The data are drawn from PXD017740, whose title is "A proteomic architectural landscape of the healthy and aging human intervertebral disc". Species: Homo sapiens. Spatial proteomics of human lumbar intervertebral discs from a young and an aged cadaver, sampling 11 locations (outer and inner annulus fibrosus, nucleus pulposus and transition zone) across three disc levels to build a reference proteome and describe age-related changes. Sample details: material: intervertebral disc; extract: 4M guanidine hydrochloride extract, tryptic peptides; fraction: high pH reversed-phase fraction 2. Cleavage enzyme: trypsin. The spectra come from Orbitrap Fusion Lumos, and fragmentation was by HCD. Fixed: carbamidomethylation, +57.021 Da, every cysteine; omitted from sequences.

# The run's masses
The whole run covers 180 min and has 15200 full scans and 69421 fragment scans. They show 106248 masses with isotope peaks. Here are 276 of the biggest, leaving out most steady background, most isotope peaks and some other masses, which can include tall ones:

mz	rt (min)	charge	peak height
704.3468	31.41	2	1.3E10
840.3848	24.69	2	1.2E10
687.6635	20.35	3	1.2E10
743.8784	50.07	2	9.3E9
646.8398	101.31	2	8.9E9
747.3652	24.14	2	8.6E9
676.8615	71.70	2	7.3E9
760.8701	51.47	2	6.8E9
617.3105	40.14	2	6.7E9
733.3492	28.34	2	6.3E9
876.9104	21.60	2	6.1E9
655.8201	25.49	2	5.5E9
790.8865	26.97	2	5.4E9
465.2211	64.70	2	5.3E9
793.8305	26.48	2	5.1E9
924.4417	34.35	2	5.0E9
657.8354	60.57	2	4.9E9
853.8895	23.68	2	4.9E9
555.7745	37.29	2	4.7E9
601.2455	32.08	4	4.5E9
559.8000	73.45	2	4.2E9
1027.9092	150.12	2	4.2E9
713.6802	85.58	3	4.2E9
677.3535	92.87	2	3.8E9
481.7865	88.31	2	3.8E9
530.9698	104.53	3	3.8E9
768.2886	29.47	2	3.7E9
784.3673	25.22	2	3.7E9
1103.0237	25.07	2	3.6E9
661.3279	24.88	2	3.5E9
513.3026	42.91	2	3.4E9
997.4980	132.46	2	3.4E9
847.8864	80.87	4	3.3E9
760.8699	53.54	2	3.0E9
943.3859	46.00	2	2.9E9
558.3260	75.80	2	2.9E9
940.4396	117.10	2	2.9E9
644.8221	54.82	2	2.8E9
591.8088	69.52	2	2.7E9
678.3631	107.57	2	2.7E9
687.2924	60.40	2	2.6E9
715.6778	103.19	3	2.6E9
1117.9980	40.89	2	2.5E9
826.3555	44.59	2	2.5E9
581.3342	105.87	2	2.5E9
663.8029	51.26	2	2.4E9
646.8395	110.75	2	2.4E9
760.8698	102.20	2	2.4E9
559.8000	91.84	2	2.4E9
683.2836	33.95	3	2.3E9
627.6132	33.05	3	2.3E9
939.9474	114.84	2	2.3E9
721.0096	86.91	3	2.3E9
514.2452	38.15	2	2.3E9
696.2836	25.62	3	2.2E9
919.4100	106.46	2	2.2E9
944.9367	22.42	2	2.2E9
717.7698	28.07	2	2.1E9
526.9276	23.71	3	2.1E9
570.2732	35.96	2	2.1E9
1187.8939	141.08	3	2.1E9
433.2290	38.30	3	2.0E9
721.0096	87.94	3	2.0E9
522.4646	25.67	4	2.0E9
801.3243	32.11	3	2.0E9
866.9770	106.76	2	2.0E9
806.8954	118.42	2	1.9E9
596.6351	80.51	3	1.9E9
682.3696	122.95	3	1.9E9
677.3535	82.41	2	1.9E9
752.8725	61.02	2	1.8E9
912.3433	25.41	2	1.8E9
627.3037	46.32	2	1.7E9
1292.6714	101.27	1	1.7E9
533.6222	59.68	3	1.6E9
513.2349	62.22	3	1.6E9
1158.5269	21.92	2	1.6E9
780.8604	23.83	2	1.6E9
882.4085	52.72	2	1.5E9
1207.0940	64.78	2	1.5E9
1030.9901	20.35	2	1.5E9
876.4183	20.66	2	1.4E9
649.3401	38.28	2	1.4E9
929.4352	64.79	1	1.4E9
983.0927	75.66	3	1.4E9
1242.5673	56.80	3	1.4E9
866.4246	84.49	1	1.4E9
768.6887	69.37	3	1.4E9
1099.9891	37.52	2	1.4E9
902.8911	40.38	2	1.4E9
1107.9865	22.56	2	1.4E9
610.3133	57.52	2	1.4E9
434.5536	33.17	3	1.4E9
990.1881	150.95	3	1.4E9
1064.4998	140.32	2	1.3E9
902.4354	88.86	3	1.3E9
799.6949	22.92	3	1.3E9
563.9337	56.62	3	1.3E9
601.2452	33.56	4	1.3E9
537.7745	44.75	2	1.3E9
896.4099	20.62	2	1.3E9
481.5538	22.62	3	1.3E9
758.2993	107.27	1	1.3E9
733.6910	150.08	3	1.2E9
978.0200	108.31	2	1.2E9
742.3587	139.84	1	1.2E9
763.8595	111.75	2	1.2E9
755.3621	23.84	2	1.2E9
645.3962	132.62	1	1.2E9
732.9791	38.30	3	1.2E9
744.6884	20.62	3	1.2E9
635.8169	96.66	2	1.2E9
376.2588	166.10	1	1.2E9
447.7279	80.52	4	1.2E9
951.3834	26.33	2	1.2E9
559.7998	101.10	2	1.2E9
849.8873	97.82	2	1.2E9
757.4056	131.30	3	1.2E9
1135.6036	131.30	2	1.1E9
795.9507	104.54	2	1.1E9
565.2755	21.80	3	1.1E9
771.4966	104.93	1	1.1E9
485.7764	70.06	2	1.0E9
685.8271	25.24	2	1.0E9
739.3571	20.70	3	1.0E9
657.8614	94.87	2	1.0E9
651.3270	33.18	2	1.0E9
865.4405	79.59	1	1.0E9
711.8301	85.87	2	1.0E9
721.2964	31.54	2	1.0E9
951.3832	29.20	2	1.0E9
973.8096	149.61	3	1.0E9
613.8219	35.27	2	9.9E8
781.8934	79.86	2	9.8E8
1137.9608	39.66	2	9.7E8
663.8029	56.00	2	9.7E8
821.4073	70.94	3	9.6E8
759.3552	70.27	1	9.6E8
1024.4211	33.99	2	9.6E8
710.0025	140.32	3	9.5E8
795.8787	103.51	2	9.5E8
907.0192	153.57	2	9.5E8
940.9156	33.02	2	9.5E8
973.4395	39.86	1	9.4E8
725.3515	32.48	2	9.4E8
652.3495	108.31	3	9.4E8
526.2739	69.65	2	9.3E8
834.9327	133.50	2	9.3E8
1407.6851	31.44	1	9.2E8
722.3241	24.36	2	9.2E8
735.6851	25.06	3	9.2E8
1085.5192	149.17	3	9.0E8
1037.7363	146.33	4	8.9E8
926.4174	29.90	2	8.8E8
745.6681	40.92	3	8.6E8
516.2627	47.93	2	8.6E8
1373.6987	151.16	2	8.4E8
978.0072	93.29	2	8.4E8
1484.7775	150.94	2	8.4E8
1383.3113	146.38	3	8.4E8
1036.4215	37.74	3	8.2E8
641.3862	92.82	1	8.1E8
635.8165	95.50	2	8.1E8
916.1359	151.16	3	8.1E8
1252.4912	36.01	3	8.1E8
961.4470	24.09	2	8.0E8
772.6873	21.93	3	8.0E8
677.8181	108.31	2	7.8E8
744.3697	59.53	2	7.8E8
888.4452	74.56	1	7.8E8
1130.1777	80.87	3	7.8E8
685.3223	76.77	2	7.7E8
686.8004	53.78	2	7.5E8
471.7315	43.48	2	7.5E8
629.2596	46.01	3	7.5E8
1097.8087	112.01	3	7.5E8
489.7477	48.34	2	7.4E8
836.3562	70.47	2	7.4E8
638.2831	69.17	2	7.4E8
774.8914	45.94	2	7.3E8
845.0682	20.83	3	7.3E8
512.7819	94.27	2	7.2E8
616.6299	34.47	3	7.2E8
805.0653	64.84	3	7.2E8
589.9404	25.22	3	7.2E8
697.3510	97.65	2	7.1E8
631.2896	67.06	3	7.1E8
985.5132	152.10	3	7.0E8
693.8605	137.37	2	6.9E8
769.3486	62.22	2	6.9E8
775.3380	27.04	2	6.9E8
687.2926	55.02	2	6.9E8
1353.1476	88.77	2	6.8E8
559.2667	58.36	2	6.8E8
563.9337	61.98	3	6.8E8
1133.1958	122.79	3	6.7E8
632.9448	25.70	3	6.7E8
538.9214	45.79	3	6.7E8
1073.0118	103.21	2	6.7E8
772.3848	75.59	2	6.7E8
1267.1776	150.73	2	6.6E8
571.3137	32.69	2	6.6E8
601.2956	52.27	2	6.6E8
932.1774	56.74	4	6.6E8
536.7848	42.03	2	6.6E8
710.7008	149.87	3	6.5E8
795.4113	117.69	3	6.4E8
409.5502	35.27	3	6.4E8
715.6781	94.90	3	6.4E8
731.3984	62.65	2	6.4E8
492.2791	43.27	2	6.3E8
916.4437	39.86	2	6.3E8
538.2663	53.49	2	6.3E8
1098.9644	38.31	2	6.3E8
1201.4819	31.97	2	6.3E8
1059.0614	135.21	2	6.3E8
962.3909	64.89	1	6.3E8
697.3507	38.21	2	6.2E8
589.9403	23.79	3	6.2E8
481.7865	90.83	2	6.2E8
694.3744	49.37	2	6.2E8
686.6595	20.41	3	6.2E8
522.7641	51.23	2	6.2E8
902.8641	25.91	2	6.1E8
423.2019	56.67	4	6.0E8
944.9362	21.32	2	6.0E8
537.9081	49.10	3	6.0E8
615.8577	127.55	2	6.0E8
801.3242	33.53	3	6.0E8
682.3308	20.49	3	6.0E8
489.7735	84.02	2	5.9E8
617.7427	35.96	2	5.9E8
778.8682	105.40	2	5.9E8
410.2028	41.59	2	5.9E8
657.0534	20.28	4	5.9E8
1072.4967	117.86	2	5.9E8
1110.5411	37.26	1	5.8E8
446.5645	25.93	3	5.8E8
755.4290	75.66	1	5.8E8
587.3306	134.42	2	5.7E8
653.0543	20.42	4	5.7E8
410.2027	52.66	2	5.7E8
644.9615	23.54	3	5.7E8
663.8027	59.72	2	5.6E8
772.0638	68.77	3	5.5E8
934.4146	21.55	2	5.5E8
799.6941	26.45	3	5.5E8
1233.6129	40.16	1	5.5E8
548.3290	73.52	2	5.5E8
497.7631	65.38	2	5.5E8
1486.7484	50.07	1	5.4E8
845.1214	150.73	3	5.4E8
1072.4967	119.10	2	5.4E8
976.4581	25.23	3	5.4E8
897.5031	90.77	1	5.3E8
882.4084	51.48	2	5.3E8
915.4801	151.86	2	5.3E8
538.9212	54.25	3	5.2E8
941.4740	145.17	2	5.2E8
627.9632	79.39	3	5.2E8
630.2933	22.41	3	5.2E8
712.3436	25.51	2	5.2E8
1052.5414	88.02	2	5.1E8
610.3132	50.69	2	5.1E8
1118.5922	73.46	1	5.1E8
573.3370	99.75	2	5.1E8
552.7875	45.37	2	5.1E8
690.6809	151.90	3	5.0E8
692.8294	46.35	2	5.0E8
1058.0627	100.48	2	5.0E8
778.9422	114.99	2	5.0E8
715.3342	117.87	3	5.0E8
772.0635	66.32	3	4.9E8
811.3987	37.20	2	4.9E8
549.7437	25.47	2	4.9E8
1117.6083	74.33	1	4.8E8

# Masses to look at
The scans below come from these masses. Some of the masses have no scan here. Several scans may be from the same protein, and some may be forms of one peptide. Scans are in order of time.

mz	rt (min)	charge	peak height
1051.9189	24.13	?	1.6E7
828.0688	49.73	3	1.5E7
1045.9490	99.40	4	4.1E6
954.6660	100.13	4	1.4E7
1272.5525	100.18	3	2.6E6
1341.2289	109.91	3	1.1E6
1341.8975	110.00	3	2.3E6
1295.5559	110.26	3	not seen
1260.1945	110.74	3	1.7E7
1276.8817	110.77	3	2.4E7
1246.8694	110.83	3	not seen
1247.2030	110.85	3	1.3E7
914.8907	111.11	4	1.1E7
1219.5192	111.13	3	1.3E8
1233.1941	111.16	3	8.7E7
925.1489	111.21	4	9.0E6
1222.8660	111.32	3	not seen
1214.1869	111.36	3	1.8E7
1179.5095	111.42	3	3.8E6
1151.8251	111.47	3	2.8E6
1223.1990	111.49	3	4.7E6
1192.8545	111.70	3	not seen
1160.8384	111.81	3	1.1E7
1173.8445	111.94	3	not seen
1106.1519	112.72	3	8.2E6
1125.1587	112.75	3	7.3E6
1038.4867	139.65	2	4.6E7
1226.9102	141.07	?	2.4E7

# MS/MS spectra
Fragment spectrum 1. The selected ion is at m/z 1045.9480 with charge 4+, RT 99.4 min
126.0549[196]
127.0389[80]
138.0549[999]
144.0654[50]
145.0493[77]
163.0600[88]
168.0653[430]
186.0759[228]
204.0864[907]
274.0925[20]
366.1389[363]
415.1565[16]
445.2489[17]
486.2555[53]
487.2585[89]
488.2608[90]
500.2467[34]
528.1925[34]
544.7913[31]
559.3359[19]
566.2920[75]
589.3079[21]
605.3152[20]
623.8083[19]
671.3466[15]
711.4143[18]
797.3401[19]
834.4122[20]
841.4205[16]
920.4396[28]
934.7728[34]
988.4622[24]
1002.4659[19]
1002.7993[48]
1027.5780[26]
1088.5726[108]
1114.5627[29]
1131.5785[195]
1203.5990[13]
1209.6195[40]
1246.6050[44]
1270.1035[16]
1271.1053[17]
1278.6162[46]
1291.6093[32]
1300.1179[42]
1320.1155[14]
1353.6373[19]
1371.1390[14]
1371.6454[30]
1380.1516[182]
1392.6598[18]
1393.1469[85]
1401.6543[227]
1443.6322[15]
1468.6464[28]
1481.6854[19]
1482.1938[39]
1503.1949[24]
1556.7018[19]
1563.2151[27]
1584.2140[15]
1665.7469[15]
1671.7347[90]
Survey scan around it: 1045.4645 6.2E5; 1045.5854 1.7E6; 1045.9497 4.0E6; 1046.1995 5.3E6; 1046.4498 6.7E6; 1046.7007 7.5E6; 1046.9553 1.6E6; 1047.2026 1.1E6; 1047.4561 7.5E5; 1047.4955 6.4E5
Peptide: YFWYHNDTLLDPSLYKHESK with an N-glycan of about 1623 Da, composition not settled, taking the precursor as the M+2 isotope peak 90%
Fragment assignments: 138.0549: HexNAc fragment oxonium | 204.0864: HexNAc oxonium | 168.0653: HexNAc-2H2O oxonium | 366.1389: HexHexNAc oxonium | 186.0759: HexNAc-H2O oxonium | 1380.1516: Y1^2 | 1088.5726: y9 | 487.2585: y8-H2O^2 | 144.0654: HexNAc fragment oxonium | 1278.6162: Y0^2 | 1482.1938: Y2^2 13C | 528.1925: Hex2HexNAc oxonium | 500.2467: y4 | 544.7913: y9^2 | 920.4396: Y1^3 | 1468.6464: b11 | 1353.6373: b10 | 797.3401: b5 | 1481.6854: Y2^2 | 1203.5990: y10

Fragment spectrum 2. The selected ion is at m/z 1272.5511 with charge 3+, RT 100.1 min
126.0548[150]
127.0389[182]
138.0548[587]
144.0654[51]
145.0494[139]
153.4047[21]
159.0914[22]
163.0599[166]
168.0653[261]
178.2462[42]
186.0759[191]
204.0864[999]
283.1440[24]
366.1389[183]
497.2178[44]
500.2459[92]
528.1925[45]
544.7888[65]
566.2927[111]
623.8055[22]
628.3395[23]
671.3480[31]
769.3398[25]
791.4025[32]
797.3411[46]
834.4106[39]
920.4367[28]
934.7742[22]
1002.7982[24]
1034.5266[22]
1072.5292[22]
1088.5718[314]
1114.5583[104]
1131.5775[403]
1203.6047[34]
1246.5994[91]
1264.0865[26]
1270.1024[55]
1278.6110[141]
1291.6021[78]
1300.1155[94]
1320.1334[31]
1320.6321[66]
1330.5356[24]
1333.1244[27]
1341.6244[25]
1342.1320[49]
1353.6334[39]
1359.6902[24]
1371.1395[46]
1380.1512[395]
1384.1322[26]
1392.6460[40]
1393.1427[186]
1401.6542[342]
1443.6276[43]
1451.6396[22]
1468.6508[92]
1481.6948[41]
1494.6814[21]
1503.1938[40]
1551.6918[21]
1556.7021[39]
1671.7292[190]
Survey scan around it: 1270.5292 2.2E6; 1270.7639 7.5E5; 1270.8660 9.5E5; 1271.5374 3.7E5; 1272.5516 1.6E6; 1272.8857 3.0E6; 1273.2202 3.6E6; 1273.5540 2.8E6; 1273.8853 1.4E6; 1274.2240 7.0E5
Peptide: YFWYHNDTLLDPSLYKHESK carrying about 1257 Da of N-glycan of unsettled composition, taking the precursor as the M+2 isotope peak 90%
Fragment assignments: 204.0864: HexNAc oxonium | 138.0548: HexNAc fragment oxonium | 1380.1512: Y1^2 | 1088.5718: y9 | 168.0653: HexNAc-2H2O oxonium | 186.0759: HexNAc-H2O oxonium | 366.1389: HexHexNAc oxonium | 1278.6110: Y0^2 | 500.2459: y4 | 1468.6508: b11 | 544.7888: y9^2 | 144.0654: HexNAc fragment oxonium | 797.3411: b5 | 528.1925: Hex2HexNAc oxonium | 497.2178: b3 | 1481.6948: Y2^2 | 1353.6334: b10 | 1203.6047: y10 | 791.4025: y6 | 920.4367: Y1^3 | 769.3398: a5 | 283.1440: a2 | 628.3395: y5 | 159.0914: immonium W

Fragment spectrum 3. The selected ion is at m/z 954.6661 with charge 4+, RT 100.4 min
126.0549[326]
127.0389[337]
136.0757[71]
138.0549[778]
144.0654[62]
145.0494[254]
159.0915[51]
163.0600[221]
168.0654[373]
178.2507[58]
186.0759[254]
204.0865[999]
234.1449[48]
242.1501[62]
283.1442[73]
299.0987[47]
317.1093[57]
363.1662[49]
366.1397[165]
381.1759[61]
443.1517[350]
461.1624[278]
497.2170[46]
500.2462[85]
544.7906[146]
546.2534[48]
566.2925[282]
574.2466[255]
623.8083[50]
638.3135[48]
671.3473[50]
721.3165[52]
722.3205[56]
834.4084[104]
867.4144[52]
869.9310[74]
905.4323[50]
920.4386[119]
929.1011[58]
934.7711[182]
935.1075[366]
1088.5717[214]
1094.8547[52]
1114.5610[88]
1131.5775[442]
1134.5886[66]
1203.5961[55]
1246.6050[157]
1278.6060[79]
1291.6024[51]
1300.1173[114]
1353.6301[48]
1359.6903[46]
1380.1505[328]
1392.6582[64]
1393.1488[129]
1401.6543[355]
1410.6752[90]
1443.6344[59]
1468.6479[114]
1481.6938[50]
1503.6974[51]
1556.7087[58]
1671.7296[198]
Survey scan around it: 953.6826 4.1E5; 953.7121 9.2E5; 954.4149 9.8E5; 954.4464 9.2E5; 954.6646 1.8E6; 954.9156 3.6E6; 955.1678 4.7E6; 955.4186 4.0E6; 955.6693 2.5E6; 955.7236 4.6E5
Peptide: YFWYHNDTLLDPSLYKHESK plus an N-glycan near 1257 Da; its composition is open, taking the precursor as the M+2 isotope peak 90%
Fragment assignments: 204.0865: HexNAc oxonium | 138.0549: HexNAc fragment oxonium | 168.0654: HexNAc-2H2O oxonium | 1380.1505: Y1^2 | 186.0759: HexNAc-H2O oxonium | 1088.5717: y9 | 366.1397: HexHexNAc oxonium | 544.7906: y9^2 | 920.4386: Y1^3 | 1468.6479: b11 | 500.2462: y4 | 1278.6060: Y0^2 | 283.1442: a2 | 136.0757: immonium Y | 144.0654: HexNAc fragment oxonium | 1203.5961: y10 | 159.0915: immonium W | 1481.6938: Y2^2 | 234.1449: y2 | 1353.6301: b10 | 497.2170: b3

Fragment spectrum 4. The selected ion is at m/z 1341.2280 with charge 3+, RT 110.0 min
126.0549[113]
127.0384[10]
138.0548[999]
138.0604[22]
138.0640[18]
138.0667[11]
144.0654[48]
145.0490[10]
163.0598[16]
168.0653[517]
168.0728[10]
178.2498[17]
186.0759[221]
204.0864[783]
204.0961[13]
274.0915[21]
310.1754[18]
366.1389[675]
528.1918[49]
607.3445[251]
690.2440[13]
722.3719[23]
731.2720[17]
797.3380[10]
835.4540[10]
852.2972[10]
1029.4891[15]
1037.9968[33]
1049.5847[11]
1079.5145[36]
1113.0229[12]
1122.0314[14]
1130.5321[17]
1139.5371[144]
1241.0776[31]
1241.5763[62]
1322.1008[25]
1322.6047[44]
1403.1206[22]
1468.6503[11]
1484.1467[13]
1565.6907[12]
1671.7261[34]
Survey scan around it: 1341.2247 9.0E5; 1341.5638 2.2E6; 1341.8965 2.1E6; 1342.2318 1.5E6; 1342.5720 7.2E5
Peptide: YFWYHN[Glycan:HexNAc4Hex7]DTLLDPSLYK 90%
Fragment assignments: 138.0548: HexNAc fragment oxonium | 204.0864: HexNAc oxonium | 366.1389: HexHexNAc oxonium | 168.0653: HexNAc-2H2O oxonium | 607.3445: y5 | 186.0759: HexNAc-H2O oxonium | 1139.5371: Y1^2 | 1241.5763: Y2^2 13C | 528.1918: Hex2HexNAc oxonium | 144.0654: HexNAc fragment oxonium | 1322.6047: Y3^2 13C | 1037.9968: Y0^2 | 1241.0776: Y2^2 | 1322.1008: Y3^2 | 722.3719: y6 | 1403.1206: Y4^2 | 310.1754: y2 | 1484.1467: Y5^2 | 1565.6907: b12 | 1468.6503: b11 | 1049.5847: y9 | 797.3380: b5 | 835.4540: y7

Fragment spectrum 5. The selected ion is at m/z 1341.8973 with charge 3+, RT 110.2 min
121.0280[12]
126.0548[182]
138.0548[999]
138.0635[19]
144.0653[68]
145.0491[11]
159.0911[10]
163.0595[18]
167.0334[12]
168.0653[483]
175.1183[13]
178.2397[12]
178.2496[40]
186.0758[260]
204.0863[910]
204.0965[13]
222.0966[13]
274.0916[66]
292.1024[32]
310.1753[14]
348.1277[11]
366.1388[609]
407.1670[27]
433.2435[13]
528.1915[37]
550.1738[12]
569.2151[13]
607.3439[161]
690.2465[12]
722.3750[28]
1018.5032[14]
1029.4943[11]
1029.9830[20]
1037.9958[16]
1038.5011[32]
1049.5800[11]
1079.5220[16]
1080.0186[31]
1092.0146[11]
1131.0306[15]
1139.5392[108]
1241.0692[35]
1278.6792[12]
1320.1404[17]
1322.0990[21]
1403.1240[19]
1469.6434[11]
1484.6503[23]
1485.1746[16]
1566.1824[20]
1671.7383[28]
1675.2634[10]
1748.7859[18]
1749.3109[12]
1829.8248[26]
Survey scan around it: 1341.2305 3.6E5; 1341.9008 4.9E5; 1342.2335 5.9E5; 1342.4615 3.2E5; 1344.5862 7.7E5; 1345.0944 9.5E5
Peptide: YFWYHNDTLLDPSLYK plus an N-glycan near 1947 Da; its composition is open, taking the precursor as the M+2 isotope peak 90%
Fragment assignments: 138.0548: HexNAc fragment oxonium | 204.0863: HexNAc oxonium | 366.1388: HexHexNAc oxonium | 168.0653: HexNAc-2H2O oxonium | 186.0758: HexNAc-H2O oxonium | 607.3439: y5 | 1139.5392: Y1^2 | 144.0653: HexNAc fragment oxonium | 528.1915: Hex2HexNAc oxonium | 1241.0692: Y2^2 | 1038.5011: Y0^2 13C | 722.3750: y6 | 1322.0990: Y3^2 | 1403.1240: Y4^2 | 1748.7859: b14-NH3 | 1037.9958: Y0^2 | 310.1753: y2 | 1278.6792: y11 | 1049.5800: y9 | 159.0911: immonium W

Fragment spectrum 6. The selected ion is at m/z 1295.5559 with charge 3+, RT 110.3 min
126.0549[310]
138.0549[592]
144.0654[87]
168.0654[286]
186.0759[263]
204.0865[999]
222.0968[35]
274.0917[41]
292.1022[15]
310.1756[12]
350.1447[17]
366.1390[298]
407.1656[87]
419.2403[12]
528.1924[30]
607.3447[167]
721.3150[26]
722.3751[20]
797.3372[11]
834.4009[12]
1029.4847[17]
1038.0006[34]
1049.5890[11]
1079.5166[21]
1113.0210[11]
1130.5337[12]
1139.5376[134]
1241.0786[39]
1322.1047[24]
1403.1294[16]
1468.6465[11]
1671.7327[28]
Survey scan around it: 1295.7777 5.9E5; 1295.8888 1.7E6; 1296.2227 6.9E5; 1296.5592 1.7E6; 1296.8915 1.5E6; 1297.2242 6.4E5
Peptide: YFWYHNDTLLDPSLYK with an N-glycan of about 1810 Da, composition not settled 90%
Fragment assignments: 204.0865: HexNAc oxonium | 138.0549: HexNAc fragment oxonium | 366.1390: HexHexNAc oxonium | 168.0654: HexNAc-2H2O oxonium | 186.0759: HexNAc-H2O oxonium | 607.3447: y5 | 1139.5376: Y1^2 | 144.0654: HexNAc fragment oxonium | 1241.0786: Y2^2 | 1038.0006: Y0^2 | 528.1924: Hex2HexNAc oxonium | 1322.1047: Y3^2 | 722.3751: y6 | 1403.1294: Y4^2 | 310.1756: y2 | 1049.5890: y9 | 1468.6465: b11 | 797.3372: b5

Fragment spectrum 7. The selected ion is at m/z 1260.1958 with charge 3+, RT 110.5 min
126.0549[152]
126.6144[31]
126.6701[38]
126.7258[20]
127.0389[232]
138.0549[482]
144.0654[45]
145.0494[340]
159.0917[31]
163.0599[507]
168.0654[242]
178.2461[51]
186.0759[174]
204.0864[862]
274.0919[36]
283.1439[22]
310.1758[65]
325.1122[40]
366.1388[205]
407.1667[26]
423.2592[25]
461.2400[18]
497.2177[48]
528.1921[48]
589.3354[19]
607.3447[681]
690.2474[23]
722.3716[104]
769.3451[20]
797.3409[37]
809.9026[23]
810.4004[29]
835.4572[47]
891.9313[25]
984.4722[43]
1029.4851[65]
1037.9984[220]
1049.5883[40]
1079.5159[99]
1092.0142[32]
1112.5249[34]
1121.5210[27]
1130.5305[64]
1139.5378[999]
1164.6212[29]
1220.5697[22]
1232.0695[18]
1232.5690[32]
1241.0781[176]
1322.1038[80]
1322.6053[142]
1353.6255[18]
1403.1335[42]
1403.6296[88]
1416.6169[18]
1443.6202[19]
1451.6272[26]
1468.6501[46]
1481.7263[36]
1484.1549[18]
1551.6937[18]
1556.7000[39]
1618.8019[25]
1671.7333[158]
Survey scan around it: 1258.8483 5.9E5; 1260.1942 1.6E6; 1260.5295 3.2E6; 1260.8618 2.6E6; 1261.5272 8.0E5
Peptide: YFWYHNDTLLDPSLYK plus an N-glycan near 1703 Da; its composition is open, taking the precursor as the M+1 isotope peak 90%
Fragment assignments: 1139.5378: Y1^2 | 204.0864: HexNAc oxonium | 607.3447: y5 | 138.0549: HexNAc fragment oxonium | 168.0654: HexNAc-2H2O oxonium | 1037.9984: Y0^2 | 366.1388: HexHexNAc oxonium | 1241.0781: Y2^2 | 186.0759: HexNAc-H2O oxonium | 1322.6053: Y3^2 13C | 722.3716: y6 | 1403.6296: Y4^2 13C | 1322.1038: Y3^2 | 310.1758: y2 | 528.1921: Hex2HexNAc oxonium | 497.2177: b3 | 835.4572: y7 | 1468.6501: b11 | 144.0654: HexNAc fragment oxonium | 1403.1335: Y4^2 | 1049.5883: y9 | 797.3409: b5 | 159.0917: immonium W | 1164.6212: y10 | 1451.6272: b11-NH3 | 423.2592: y3 | 283.1439: a2 | 769.3451: a5 | 589.3354: y5-H2O | 461.2400: internal-PSLY | 1353.6255: b10 | 1484.1549: Y5^2

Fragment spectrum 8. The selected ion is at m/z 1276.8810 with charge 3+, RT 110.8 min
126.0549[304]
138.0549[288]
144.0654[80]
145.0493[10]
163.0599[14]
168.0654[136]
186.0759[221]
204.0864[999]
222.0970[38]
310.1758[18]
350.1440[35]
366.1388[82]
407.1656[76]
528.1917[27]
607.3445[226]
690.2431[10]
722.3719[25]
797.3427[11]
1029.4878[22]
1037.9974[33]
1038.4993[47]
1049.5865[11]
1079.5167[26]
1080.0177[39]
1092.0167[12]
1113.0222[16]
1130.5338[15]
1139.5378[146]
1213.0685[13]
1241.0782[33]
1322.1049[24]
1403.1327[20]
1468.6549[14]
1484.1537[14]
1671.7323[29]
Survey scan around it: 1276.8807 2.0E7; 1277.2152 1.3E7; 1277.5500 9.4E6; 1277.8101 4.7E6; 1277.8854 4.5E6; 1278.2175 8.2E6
Peptide: YFWYHNDTLLDPSLYK carrying about 1753 Da of N-glycan of unsettled composition, taking the precursor as the M+1 isotope peak 90%
Fragment assignments: 204.0864: HexNAc oxonium | 138.0549: HexNAc fragment oxonium | 607.3445: y5 | 186.0759: HexNAc-H2O oxonium | 1139.5378: Y1^2 | 168.0654: HexNAc-2H2O oxonium | 366.1388: HexHexNAc oxonium | 144.0654: HexNAc fragment oxonium | 1038.4993: Y0^2 13C | 1241.0782: Y2^2 | 1037.9974: Y0^2 | 528.1917: Hex2HexNAc oxonium | 722.3719: y6 | 1322.1049: Y3^2 | 1403.1327: Y4^2 | 310.1758: y2 | 1484.1537: Y5^2 | 1468.6549: b11 | 1049.5865: y9 | 797.3427: b5

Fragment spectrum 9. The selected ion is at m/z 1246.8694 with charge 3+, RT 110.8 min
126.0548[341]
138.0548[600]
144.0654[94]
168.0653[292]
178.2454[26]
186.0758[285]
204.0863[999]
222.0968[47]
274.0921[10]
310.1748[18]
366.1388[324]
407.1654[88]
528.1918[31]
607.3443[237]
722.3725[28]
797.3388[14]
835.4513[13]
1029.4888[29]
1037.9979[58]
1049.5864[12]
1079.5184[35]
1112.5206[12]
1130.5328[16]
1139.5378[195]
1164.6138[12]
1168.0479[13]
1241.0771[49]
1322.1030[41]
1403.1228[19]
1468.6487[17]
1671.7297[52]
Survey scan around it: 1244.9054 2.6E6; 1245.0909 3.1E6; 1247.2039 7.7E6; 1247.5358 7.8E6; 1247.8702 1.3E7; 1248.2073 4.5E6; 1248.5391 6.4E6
Peptide: YFWYHN[Glycan:HexNAc5Hex4]DTLLDPSLYK 90%
Fragment assignments: 204.0863: HexNAc oxonium | 138.0548: HexNAc fragment oxonium | 366.1388: HexHexNAc oxonium | 168.0653: HexNAc-2H2O oxonium | 186.0758: HexNAc-H2O oxonium | 607.3443: y5 | 1139.5378: Y1^2 | 144.0654: HexNAc fragment oxonium | 1037.9979: Y0^2 | 1241.0771: Y2^2 | 1322.1030: Y3^2 | 528.1918: Hex2HexNAc oxonium | 722.3725: y6 | 1403.1228: Y4^2 | 310.1748: y2 | 1468.6487: b11 | 797.3388: b5 | 835.4513: y7 | 1049.5864: y9 | 1164.6138: y10

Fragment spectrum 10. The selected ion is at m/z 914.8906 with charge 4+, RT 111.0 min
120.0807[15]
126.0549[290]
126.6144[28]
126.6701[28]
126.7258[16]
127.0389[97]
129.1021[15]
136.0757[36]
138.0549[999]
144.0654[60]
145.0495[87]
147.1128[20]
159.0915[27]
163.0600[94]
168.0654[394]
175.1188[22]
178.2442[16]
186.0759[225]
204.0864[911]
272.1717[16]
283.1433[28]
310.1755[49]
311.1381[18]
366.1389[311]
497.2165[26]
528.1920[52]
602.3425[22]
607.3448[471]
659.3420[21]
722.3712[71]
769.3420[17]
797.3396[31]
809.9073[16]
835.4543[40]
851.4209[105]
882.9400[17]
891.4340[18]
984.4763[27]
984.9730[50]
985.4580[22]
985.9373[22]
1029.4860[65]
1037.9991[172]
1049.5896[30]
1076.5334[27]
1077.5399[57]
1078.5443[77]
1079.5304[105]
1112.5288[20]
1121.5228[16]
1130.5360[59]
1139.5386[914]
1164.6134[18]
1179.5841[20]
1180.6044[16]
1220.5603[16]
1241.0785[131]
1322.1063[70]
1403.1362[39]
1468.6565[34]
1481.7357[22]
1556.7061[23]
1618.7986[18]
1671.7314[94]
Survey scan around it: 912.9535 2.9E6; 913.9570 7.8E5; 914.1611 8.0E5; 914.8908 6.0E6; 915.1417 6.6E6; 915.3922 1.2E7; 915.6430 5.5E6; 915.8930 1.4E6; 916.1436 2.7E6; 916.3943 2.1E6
Peptide: YFWYHN[Glycan:HexNAc3Hex6]DTLLDPSLYK 90%
Fragment assignments: 138.0549: HexNAc fragment oxonium | 1139.5386: Y1^2 | 204.0864: HexNAc oxonium | 607.3448: y5 | 168.0654: HexNAc-2H2O oxonium | 366.1389: HexHexNAc oxonium | 186.0759: HexNAc-H2O oxonium | 1037.9991: Y0^2 | 1241.0785: Y2^2 | 722.3712: y6 | 1322.1063: Y3^2 | 144.0654: HexNAc fragment oxonium | 528.1920: Hex2HexNAc oxonium | 310.1755: y2 | 835.4543: y7 | 1403.1362: Y4^2 | 136.0757: immonium Y | 1468.6565: b11 | 797.3396: b5 | 1049.5896: y9 | 283.1433: a2 | 159.0915: immonium W | 497.2165: b3 | 147.1128: y1 | 1164.6134: y10 | 311.1381: b2 | 769.3420: a5 | 882.9400: y14^2 | 120.0807: immonium F | 129.1021: y1-H2O

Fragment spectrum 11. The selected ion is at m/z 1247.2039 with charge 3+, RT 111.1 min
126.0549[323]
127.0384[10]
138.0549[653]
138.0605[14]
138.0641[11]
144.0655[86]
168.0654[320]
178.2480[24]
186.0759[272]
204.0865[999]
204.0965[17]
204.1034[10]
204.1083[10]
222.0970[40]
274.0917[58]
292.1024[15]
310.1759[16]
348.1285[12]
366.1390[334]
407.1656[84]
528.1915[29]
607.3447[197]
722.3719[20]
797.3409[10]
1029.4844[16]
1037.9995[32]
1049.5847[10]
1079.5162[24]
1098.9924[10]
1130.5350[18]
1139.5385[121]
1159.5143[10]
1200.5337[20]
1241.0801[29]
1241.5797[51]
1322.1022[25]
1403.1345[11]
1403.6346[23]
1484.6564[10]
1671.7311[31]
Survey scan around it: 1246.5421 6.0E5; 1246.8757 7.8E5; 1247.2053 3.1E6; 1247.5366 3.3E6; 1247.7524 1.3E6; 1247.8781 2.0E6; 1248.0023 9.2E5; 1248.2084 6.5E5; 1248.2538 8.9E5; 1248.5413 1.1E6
Peptide: YFWYHNDTLLDPSLYK, glycosylated (about 1664 Da of glycan, composition uncertain), taking the precursor as the M+1 isotope peak 90%
Fragment assignments: 204.0865: HexNAc oxonium | 138.0549: HexNAc fragment oxonium | 366.1390: HexHexNAc oxonium | 168.0654: HexNAc-2H2O oxonium | 186.0759: HexNAc-H2O oxonium | 607.3447: y5 | 1139.5385: Y1^2 | 144.0655: HexNAc fragment oxonium | 1241.5797: Y2^2 13C | 1037.9995: Y0^2 | 1241.0801: Y2^2 | 528.1915: Hex2HexNAc oxonium | 1322.1022: Y3^2 | 1403.6346: Y4^2 13C | 722.3719: y6 | 310.1759: y2 | 1403.1345: Y4^2 | 797.3409: b5 | 1049.5847: y9

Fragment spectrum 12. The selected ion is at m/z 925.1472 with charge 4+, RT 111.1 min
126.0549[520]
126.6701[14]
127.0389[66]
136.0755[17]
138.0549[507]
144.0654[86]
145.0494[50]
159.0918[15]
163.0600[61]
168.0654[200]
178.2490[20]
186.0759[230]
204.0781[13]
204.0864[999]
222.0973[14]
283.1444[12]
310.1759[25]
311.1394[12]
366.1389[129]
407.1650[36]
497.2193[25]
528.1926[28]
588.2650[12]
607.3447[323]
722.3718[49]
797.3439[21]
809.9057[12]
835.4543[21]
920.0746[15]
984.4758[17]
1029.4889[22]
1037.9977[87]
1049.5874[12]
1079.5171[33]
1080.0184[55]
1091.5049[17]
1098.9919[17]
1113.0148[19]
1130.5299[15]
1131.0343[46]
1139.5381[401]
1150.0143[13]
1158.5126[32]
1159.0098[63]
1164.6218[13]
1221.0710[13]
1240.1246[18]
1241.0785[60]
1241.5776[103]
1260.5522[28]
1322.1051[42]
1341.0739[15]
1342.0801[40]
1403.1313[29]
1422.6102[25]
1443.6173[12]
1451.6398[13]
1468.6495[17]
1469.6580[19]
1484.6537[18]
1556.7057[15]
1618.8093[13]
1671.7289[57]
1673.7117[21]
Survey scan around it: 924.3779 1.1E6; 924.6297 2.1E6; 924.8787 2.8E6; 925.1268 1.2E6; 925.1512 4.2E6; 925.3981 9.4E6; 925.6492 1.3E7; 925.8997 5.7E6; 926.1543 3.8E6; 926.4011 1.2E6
Peptide: YFWYHN[Glycan:HexNAc4Hex5]DTLLDPSLYK 90%
Fragment assignments: 204.0864: HexNAc oxonium | 138.0549: HexNAc fragment oxonium | 1139.5381: Y1^2 | 607.3447: y5 | 186.0759: HexNAc-H2O oxonium | 168.0654: HexNAc-2H2O oxonium | 366.1389: HexHexNAc oxonium | 1241.5776: Y2^2 13C | 1037.9977: Y0^2 | 144.0654: HexNAc fragment oxonium | 1241.0785: Y2^2 | 722.3718: y6 | 1322.1051: Y3^2 | 1403.1313: Y4^2 | 528.1926: Hex2HexNAc oxonium | 497.2193: b3 | 310.1759: y2 | 797.3439: b5 | 835.4543: y7 | 1469.6580: b11 13C | 1468.6495: b11 | 136.0755: immonium Y | 159.0918: immonium W | 1451.6398: b11-NH3 | 1164.6218: y10 | 1049.5874: y9 | 283.1444: a2 | 311.1394: b2

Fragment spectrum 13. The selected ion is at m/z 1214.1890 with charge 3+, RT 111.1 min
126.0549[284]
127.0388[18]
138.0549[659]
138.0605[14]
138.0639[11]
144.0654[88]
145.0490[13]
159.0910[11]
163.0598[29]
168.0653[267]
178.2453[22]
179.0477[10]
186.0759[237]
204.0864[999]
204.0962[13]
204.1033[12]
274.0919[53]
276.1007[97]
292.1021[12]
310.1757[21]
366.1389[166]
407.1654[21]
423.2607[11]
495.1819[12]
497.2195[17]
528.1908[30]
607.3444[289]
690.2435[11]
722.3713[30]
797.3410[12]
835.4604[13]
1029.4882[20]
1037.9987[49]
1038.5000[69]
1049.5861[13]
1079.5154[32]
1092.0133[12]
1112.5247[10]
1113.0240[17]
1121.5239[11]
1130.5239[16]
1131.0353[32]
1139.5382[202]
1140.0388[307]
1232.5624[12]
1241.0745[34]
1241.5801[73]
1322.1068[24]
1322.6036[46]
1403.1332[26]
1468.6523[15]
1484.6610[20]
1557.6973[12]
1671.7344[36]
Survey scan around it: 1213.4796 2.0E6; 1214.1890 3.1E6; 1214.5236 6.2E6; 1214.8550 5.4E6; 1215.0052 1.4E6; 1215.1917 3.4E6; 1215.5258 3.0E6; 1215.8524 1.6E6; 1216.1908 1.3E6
Peptide: YFWYHNDTLLDPSLYK with an N-glycan of about 1566 Da, composition not settled 90%
Fragment assignments: 204.0864: HexNAc oxonium | 138.0549: HexNAc fragment oxonium | 1140.0388: Y1^2 13C | 607.3444: y5 | 168.0653: HexNAc-2H2O oxonium | 186.0759: HexNAc-H2O oxonium | 1139.5382: Y1^2 | 366.1389: HexHexNAc oxonium | 144.0654: HexNAc fragment oxonium | 1241.5801: Y2^2 13C | 1038.5000: Y0^2 13C | 1037.9987: Y0^2 | 1322.6036: Y3^2 13C | 1241.0745: Y2^2 | 528.1908: Hex2HexNAc oxonium | 722.3713: y6 | 1403.1332: Y4^2 | 1322.1068: Y3^2 | 310.1757: y2 | 497.2195: b3 | 1468.6523: b11 | 835.4604: y7 | 1049.5861: y9 | 797.3410: b5 | 423.2607: y3 | 159.0910: immonium W

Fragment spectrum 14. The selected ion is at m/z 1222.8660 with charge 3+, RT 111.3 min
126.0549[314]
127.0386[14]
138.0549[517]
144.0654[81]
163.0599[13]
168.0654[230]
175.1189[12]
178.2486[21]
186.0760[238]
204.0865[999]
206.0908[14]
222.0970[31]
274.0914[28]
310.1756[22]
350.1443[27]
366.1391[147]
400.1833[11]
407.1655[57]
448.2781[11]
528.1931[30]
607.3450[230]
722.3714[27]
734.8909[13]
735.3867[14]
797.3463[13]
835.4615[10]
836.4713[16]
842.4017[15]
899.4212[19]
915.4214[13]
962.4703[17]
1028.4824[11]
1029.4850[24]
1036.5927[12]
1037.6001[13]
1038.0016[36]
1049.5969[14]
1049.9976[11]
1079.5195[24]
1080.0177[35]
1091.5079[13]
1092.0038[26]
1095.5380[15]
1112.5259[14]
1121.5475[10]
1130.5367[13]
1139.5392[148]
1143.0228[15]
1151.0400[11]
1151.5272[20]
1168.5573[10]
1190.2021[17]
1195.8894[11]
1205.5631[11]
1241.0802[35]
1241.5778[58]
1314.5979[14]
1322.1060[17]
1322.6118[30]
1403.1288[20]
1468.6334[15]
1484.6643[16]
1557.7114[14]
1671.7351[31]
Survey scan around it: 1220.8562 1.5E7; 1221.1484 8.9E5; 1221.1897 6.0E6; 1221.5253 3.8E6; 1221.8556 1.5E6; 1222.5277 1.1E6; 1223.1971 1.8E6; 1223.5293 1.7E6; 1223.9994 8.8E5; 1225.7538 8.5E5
Peptide: YFWYHNDTLLDPSLYK carrying about 1591 Da of N-glycan of unsettled composition, taking the precursor as the M+1 isotope peak 90%
Fragment assignments: 204.0865: HexNAc oxonium | 138.0549: HexNAc fragment oxonium | 186.0760: HexNAc-H2O oxonium | 168.0654: HexNAc-2H2O oxonium | 607.3450: y5 | 1139.5392: Y1^2 | 366.1391: HexHexNAc oxonium | 144.0654: HexNAc fragment oxonium | 1241.5778: Y2^2 13C | 1038.0016: Y0^2 | 1241.0802: Y2^2 | 528.1931: Hex2HexNAc oxonium | 1322.6118: Y3^2 13C | 722.3714: y6 | 310.1756: y2 | 1403.1288: Y4^2 | 1322.1060: Y3^2 | 1468.6334: b11 | 1049.5969: y9 | 797.3463: b5 | 835.4615: y7

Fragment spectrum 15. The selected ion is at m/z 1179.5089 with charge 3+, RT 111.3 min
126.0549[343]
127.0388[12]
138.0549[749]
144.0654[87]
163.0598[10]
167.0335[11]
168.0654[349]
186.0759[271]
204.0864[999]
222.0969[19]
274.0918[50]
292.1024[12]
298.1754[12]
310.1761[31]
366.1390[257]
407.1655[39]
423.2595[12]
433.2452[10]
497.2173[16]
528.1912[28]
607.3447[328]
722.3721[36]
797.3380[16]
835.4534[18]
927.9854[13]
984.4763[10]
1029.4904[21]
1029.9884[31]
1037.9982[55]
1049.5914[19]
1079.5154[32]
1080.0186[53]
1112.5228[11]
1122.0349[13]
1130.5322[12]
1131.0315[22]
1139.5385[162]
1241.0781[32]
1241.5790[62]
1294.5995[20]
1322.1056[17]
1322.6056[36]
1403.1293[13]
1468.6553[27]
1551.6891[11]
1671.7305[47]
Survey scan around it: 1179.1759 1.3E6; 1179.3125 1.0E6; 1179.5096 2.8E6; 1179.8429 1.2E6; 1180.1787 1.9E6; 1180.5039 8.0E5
Peptide: YFWYHNDTLLDPSLYK plus an N-glycan near 1461 Da; its composition is open, taking the precursor as the M+1 isotope peak 90%
Fragment assignments: 204.0864: HexNAc oxonium | 138.0549: HexNAc fragment oxonium | 168.0654: HexNAc-2H2O oxonium | 607.3447: y5 | 186.0759: HexNAc-H2O oxonium | 366.1390: HexHexNAc oxonium | 1139.5385: Y1^2 | 144.0654: HexNAc fragment oxonium | 1241.5790: Y2^2 13C | 1037.9982: Y0^2 | 722.3721: y6 | 1322.6056: Y3^2 13C | 1241.0781: Y2^2 | 310.1761: y2 | 528.1912: Hex2HexNAc oxonium | 1468.6553: b11 | 1049.5914: y9 | 835.4534: y7 | 1322.1056: Y3^2 | 497.2173: b3 | 797.3380: b5 | 1403.1293: Y4^2 | 423.2595: y3 | 298.1754: internal-PSL

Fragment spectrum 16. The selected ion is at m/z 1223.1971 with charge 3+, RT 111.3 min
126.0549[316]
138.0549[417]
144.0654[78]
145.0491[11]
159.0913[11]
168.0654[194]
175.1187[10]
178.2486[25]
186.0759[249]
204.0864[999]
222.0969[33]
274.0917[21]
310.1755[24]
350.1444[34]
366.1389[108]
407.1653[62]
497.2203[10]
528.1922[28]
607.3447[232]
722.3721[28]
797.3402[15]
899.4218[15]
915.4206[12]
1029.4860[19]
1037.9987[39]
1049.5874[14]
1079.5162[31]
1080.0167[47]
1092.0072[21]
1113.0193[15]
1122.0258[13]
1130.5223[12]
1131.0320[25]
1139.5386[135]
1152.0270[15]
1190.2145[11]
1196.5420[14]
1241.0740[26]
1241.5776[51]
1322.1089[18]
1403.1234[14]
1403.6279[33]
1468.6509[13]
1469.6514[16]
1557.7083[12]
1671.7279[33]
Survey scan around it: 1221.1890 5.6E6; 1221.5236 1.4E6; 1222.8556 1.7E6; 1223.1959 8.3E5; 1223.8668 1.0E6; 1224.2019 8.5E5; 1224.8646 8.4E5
Peptide: YFWYHNDTLLDPSLYK carrying about 1591 Da of N-glycan of unsettled composition, taking the precursor as the M+2 isotope peak 90%
Fragment assignments: 204.0864: HexNAc oxonium | 138.0549: HexNAc fragment oxonium | 186.0759: HexNAc-H2O oxonium | 607.3447: y5 | 168.0654: HexNAc-2H2O oxonium | 1139.5386: Y1^2 | 366.1389: HexHexNAc oxonium | 144.0654: HexNAc fragment oxonium | 1241.5776: Y2^2 13C | 1037.9987: Y0^2 | 1403.6279: Y4^2 13C | 528.1922: Hex2HexNAc oxonium | 722.3721: y6 | 1241.0740: Y2^2 | 310.1755: y2 | 1322.1089: Y3^2 | 1469.6514: b11 13C | 797.3402: b5 | 1049.5874: y9 | 1403.1234: Y4^2 | 1468.6509: b11 | 159.0913: immonium W | 497.2203: b3

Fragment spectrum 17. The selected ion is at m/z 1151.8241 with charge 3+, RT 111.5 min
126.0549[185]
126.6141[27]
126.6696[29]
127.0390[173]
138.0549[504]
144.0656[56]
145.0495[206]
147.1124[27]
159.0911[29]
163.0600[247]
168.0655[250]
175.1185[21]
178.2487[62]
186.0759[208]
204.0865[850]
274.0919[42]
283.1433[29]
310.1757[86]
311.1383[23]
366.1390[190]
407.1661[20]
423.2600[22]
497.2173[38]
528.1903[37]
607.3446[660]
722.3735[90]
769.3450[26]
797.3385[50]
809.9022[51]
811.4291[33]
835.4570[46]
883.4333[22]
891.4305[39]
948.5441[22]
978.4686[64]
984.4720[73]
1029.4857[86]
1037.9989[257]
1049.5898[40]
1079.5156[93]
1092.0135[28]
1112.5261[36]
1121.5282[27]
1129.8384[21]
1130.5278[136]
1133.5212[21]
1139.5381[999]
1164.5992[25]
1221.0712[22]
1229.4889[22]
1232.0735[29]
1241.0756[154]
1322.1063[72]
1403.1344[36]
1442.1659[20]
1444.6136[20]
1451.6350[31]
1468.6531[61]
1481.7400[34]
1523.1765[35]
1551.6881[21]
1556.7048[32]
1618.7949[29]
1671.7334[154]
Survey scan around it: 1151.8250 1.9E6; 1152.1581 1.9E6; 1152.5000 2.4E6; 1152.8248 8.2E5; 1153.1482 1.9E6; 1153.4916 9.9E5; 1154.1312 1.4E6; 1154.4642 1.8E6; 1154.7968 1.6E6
Peptide: YFWYHN[Glycan:HexNAc2Hex6]DTLLDPSLYK 90%
Fragment assignments: 1139.5381: Y1^2 | 204.0865: HexNAc oxonium | 607.3446: y5 | 138.0549: HexNAc fragment oxonium | 1037.9989: Y0^2 | 168.0655: HexNAc-2H2O oxonium | 186.0759: HexNAc-H2O oxonium | 366.1390: HexHexNAc oxonium | 1241.0756: Y2^2 | 722.3735: y6 | 310.1757: y2 | 1322.1063: Y3^2 | 1468.6531: b11 | 144.0656: HexNAc fragment oxonium | 797.3385: b5 | 835.4570: y7 | 1049.5898: y9 | 497.2173: b3 | 528.1903: Hex2HexNAc oxonium | 1403.1344: Y4^2 | 1451.6350: b11-NH3 | 283.1433: a2 | 159.0911: immonium W | 147.1124: y1 | 769.3450: a5 | 311.1383: b2 | 948.5441: y8 | 423.2600: y3

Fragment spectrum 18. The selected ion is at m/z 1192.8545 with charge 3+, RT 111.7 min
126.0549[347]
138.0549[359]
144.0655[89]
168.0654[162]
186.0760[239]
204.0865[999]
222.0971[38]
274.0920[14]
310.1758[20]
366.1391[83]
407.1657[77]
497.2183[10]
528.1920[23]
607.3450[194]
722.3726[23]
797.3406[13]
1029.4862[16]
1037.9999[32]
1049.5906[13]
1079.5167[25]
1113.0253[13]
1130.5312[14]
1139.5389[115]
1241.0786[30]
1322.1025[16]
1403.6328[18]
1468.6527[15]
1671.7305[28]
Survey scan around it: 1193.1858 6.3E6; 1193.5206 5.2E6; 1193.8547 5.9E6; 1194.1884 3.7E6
Peptide: YFWYHN[Glycan:HexNAc5Hex3]DTLLDPSLYK 90%
Fragment assignments: 204.0865: HexNAc oxonium | 138.0549: HexNAc fragment oxonium | 186.0760: HexNAc-H2O oxonium | 607.3450: y5 | 168.0654: HexNAc-2H2O oxonium | 1139.5389: Y1^2 | 144.0655: HexNAc fragment oxonium | 366.1391: HexHexNAc oxonium | 1037.9999: Y0^2 | 1241.0786: Y2^2 | 722.3726: y6 | 528.1920: Hex2HexNAc oxonium | 310.1758: y2 | 1322.1025: Y3^2 | 1468.6527: b11 | 1049.5906: y9 | 797.3406: b5 | 497.2183: b3

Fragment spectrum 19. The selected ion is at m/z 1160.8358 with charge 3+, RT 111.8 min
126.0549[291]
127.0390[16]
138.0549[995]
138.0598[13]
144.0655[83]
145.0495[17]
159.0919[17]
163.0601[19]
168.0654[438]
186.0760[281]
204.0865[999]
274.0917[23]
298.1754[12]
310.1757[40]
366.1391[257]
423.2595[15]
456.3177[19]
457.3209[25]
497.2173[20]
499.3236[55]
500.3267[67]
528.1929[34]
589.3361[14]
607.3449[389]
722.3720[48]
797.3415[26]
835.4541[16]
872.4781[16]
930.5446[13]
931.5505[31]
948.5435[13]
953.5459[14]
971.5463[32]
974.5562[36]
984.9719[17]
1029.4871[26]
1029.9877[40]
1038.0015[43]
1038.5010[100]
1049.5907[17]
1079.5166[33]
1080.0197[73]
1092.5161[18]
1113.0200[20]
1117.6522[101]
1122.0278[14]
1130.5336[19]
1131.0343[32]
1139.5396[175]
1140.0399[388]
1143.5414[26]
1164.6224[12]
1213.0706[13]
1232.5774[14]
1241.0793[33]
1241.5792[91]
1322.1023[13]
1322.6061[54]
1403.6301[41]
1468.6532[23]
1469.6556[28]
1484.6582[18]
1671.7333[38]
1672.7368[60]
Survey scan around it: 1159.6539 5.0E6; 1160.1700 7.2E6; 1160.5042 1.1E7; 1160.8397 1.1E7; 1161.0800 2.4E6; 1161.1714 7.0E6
Peptide: YFWYHNDTLLDPSLYK with an N-glycan of about 1403 Da, composition not settled, taking the precursor as the M+2 isotope peak 90%
Fragment assignments: 204.0865: HexNAc oxonium | 138.0549: HexNAc fragment oxonium | 168.0654: HexNAc-2H2O oxonium | 607.3449: y5 | 1140.0399: Y1^2 13C | 186.0760: HexNAc-H2O oxonium | 366.1391: HexHexNAc oxonium | 1139.5396: Y1^2 | 1038.5010: Y0^2 13C | 1241.5792: Y2^2 13C | 144.0655: HexNAc fragment oxonium | 722.3720: y6 | 1038.0015: Y0^2 | 310.1757: y2 | 528.1929: Hex2HexNAc oxonium | 1241.0793: Y2^2 | 1469.6556: b11 13C | 797.3415: b5 | 1468.6532: b11 | 497.2173: b3 | 1049.5907: y9 | 159.0919: immonium W | 835.4541: y7 | 423.2595: y3 | 589.3361: y5-H2O | 948.5435: y8 | 1322.1023: Y3^2 | 298.1754: internal-PSL | 1164.6224: y10

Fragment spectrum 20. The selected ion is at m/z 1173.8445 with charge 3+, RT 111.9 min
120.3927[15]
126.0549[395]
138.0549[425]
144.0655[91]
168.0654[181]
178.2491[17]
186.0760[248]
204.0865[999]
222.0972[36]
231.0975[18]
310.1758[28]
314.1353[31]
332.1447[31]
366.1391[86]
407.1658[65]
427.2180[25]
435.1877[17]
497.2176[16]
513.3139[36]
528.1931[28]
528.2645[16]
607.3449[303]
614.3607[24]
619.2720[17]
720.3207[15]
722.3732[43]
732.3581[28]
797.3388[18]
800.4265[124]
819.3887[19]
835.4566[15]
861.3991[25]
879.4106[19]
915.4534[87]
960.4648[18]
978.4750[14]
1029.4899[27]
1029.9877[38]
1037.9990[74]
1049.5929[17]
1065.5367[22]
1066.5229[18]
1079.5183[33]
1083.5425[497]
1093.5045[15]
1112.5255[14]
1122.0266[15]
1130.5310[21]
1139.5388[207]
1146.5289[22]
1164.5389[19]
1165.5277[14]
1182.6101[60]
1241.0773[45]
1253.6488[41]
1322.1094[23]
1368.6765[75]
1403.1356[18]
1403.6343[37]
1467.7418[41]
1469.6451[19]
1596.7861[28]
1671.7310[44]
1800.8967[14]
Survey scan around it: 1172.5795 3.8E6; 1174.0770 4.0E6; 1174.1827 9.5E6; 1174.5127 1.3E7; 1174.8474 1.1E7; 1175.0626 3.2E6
Peptide: YFWYHNDTLLDPSLYK plus an N-glycan near 1445 Da; its composition is open 90%
Fragment assignments: 204.0865: HexNAc oxonium | 138.0549: HexNAc fragment oxonium | 607.3449: y5 | 186.0760: HexNAc-H2O oxonium | 1139.5388: Y1^2 | 168.0654: HexNAc-2H2O oxonium | 144.0655: HexNAc fragment oxonium | 366.1391: HexHexNAc oxonium | 1037.9990: Y0^2 | 1241.0773: Y2^2 | 722.3732: y6 | 1403.6343: Y4^2 13C | 310.1758: y2 | 528.1931: Hex2HexNAc oxonium | 1322.1094: Y3^2 | 797.3388: b5 | 1403.1356: Y4^2 | 1049.5929: y9 | 497.2176: b3 | 835.4566: y7

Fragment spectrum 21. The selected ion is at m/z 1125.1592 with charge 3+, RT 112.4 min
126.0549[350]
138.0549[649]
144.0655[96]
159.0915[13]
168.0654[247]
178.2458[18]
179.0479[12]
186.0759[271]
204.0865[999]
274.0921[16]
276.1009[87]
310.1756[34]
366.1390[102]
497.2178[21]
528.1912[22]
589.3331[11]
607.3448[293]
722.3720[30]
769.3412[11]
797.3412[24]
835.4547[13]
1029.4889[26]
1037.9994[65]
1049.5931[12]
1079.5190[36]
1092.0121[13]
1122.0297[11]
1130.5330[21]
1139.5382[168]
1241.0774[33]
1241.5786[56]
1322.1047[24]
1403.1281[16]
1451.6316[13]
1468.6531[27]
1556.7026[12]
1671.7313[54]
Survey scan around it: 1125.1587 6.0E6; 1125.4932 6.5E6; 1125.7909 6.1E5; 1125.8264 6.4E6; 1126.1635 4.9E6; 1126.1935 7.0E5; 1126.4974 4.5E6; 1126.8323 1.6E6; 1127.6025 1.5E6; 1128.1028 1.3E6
Peptide: YFWYHN[Glycan:HexNAc4Hex3]DTLLDPSLYK 90%
Fragment assignments: 204.0865: HexNAc oxonium | 138.0549: HexNAc fragment oxonium | 607.3448: y5 | 186.0759: HexNAc-H2O oxonium | 168.0654: HexNAc-2H2O oxonium | 1139.5382: Y1^2 | 366.1390: HexHexNAc oxonium | 144.0655: HexNAc fragment oxonium | 1037.9994: Y0^2 | 1241.5786: Y2^2 13C | 310.1756: y2 | 1241.0774: Y2^2 | 722.3720: y6 | 1468.6531: b11 | 1322.1047: Y3^2 | 797.3412: b5 | 528.1912: Hex2HexNAc oxonium | 497.2178: b3 | 1403.1281: Y4^2 | 835.4547: y7 | 1451.6316: b11-NH3 | 159.0915: immonium W | 1049.5931: y9 | 589.3331: y5-H2O | 769.3412: a5

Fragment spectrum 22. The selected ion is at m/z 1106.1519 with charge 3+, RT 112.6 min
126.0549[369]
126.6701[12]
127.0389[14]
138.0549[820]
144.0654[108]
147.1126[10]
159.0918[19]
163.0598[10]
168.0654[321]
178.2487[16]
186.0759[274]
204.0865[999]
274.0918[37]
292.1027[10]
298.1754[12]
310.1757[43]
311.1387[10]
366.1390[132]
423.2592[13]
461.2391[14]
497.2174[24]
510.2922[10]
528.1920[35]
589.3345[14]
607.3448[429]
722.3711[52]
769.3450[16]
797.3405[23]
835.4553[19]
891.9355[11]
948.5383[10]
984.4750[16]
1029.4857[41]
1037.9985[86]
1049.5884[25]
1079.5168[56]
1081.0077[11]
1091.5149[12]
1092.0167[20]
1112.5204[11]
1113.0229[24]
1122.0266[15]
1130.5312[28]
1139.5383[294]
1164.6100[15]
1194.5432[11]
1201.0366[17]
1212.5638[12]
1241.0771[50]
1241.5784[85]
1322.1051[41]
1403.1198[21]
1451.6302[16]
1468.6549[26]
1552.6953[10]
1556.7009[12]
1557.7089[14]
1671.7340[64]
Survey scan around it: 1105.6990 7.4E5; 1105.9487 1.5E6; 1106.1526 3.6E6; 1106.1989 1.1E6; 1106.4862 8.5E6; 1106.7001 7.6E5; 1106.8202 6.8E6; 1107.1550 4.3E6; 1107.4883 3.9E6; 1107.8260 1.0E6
Peptide: YFWYHNDTLLDPSLYK with an N-glycan of about 1241 Da, composition not settled 90%
Fragment assignments: 204.0865: HexNAc oxonium | 138.0549: HexNAc fragment oxonium | 607.3448: y5 | 168.0654: HexNAc-2H2O oxonium | 1139.5383: Y1^2 | 186.0759: HexNAc-H2O oxonium | 366.1390: HexHexNAc oxonium | 144.0654: HexNAc fragment oxonium | 1037.9985: Y0^2 | 1241.5784: Y2^2 13C | 722.3711: y6 | 1241.0771: Y2^2 | 310.1757: y2 | 1322.1051: Y3^2 | 528.1920: Hex2HexNAc oxonium | 1468.6549: b11 | 1049.5884: y9 | 497.2174: b3 | 797.3405: b5 | 1403.1198: Y4^2 | 159.0918: immonium W | 835.4553: y7 | 1451.6302: b11-NH3 | 769.3450: a5 | 1164.6100: y10 | 461.2391: internal-PSLY | 589.3345: y5-H2O | 423.2592: y3 | 298.1754: internal-PSL | 1212.5638: Y1+Fuc^2 | 311.1387: b2 | 948.5383: y8 | 147.1126: y1 | 510.2922: y4

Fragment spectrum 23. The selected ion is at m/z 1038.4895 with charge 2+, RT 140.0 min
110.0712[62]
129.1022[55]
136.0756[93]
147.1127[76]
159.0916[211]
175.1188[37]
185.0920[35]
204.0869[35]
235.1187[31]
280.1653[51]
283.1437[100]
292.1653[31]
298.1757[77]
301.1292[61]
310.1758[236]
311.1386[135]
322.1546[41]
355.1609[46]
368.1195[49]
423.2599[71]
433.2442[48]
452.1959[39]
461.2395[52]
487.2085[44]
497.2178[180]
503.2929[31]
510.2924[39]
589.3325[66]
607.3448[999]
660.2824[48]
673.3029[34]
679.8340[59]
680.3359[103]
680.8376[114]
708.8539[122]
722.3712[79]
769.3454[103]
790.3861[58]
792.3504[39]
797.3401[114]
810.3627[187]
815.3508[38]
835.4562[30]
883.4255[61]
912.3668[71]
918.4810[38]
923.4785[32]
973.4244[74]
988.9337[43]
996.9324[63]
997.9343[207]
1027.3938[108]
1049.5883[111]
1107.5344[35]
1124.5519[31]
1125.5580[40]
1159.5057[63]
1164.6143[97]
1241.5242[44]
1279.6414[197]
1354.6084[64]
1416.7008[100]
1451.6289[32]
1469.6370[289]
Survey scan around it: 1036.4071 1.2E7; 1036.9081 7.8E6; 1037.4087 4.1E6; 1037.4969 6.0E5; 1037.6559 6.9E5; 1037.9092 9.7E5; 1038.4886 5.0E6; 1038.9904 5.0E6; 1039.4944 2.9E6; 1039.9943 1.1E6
Peptide: YFWYHN[Deamidated]DTLLDPSLYK 99%
Fragment assignments: 607.3448: y5 | 1469.6370: b11 | 310.1758: y2 | 159.0916: immonium W | 1279.6414: y11 | 497.2178: b3 | 311.1386: b2 | 708.8539: y12^2 | 797.3401: b5 | 1049.5883: y9 | 1027.3938: b7 | 769.3454: a5 | 1416.7008: y12 | 283.1437: a2 | 1164.6143: y10 | 136.0756: immonium Y | 722.3712: y6 | 298.1757: internal-PSL | 147.1127: y1 | 423.2599: y3 | 912.3668: b6 | 589.3325: y5-H2O | 1354.6084: b10 | 110.0712: immonium H | 883.4255: y14^2 | 301.1292: internal-YH | 790.3861: y13^2 | 129.1022: y1-H2O | 461.2395: internal-PSLY | 280.1653: internal-PSL-H2O | 368.1195: internal-HN[Deamidated]D | 660.2824: b4 | 1241.5242: b9 | 487.2085: internal-WYH | 510.2924: y4 | 185.0920: internal-PS | 1451.6289: b11-H2O | 292.1653: y2-H2O | 835.4562: y7

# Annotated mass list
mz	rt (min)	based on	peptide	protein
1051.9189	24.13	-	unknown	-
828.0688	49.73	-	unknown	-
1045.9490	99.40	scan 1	YFWYHNDTLLDPSLYKHESK carrying about 1623 Da of N-glycan of unsettled composition, taking the precursor as the M+2 isotope peak	CILP
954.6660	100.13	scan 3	YFWYHNDTLLDPSLYKHESK carrying about 1257 Da of N-glycan of unsettled composition, taking the precursor as the M+2 isotope peak	CILP
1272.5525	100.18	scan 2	YFWYHNDTLLDPSLYKHESK with an N-glycan of about 1257 Da, composition not settled, taking the precursor as the M+2 isotope peak	CILP
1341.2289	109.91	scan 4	YFWYHN[Glycan:HexNAc4Hex7]DTLLDPSLYK	CILP
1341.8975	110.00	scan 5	YFWYHNDTLLDPSLYK, glycosylated (about 1947 Da of glycan, composition uncertain), taking the precursor as the M+2 isotope peak	CILP
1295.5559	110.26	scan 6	YFWYHNDTLLDPSLYK, glycosylated (about 1810 Da of glycan, composition uncertain)	CILP
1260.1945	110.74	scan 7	YFWYHNDTLLDPSLYK carrying about 1703 Da of N-glycan of unsettled composition, taking the precursor as the M+1 isotope peak	CILP
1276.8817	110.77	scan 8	YFWYHNDTLLDPSLYK plus an N-glycan near 1753 Da; its composition is open, taking the precursor as the M+1 isotope peak	CILP
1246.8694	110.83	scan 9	YFWYHN[Glycan:HexNAc5Hex4]DTLLDPSLYK	CILP
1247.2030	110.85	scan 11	YFWYHNDTLLDPSLYK carrying about 1664 Da of N-glycan of unsettled composition, taking the precursor as the M+1 isotope peak	CILP
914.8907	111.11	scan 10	YFWYHN[Glycan:HexNAc3Hex6]DTLLDPSLYK	CILP
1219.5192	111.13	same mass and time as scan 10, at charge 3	YFWYHN[Glycan:HexNAc3Hex6]DTLLDPSLYK	CILP
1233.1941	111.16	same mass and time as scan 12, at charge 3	YFWYHN[Glycan:HexNAc4Hex5]DTLLDPSLYK	CILP
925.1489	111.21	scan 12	YFWYHN[Glycan:HexNAc4Hex5]DTLLDPSLYK	CILP
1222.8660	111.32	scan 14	YFWYHNDTLLDPSLYK plus an N-glycan near 1591 Da; its composition is open, taking the precursor as the M+1 isotope peak	CILP
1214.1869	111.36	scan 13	YFWYHNDTLLDPSLYK, glycosylated (about 1566 Da of glycan, composition uncertain)	CILP
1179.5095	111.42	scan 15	YFWYHNDTLLDPSLYK carrying about 1461 Da of N-glycan of unsettled composition, taking the precursor as the M+1 isotope peak	CILP
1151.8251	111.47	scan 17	YFWYHN[Glycan:HexNAc2Hex6]DTLLDPSLYK	CILP
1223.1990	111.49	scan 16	YFWYHNDTLLDPSLYK plus an N-glycan near 1591 Da; its composition is open, taking the precursor as the M+2 isotope peak	CILP
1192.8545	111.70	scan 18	YFWYHN[Glycan:HexNAc5Hex3]DTLLDPSLYK	CILP
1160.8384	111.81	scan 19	YFWYHNDTLLDPSLYK carrying about 1403 Da of N-glycan of unsettled composition, taking the precursor as the M+2 isotope peak	CILP
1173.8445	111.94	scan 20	YFWYHNDTLLDPSLYK carrying about 1445 Da of N-glycan of unsettled composition	CILP
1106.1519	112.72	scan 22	YFWYHNDTLLDPSLYK, glycosylated (about 1241 Da of glycan, composition uncertain)	CILP
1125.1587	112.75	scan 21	YFWYHN[Glycan:HexNAc4Hex3]DTLLDPSLYK	CILP
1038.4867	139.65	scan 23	YFWYHN[Deamidated]DTLLDPSLYK	CILP
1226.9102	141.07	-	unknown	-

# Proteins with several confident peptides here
- Scans 1, 2, 3, 4, 5, 6, 7, 8, 9, 10, 11, 12, 13, 14, 15, 16, 17, 18, 19, 20, 21, 22 and 23: 2 peptides of Cartilage intermediate layer protein 1 (CILP, O75339). These scans cover residues 341-360 of its 1184 residues.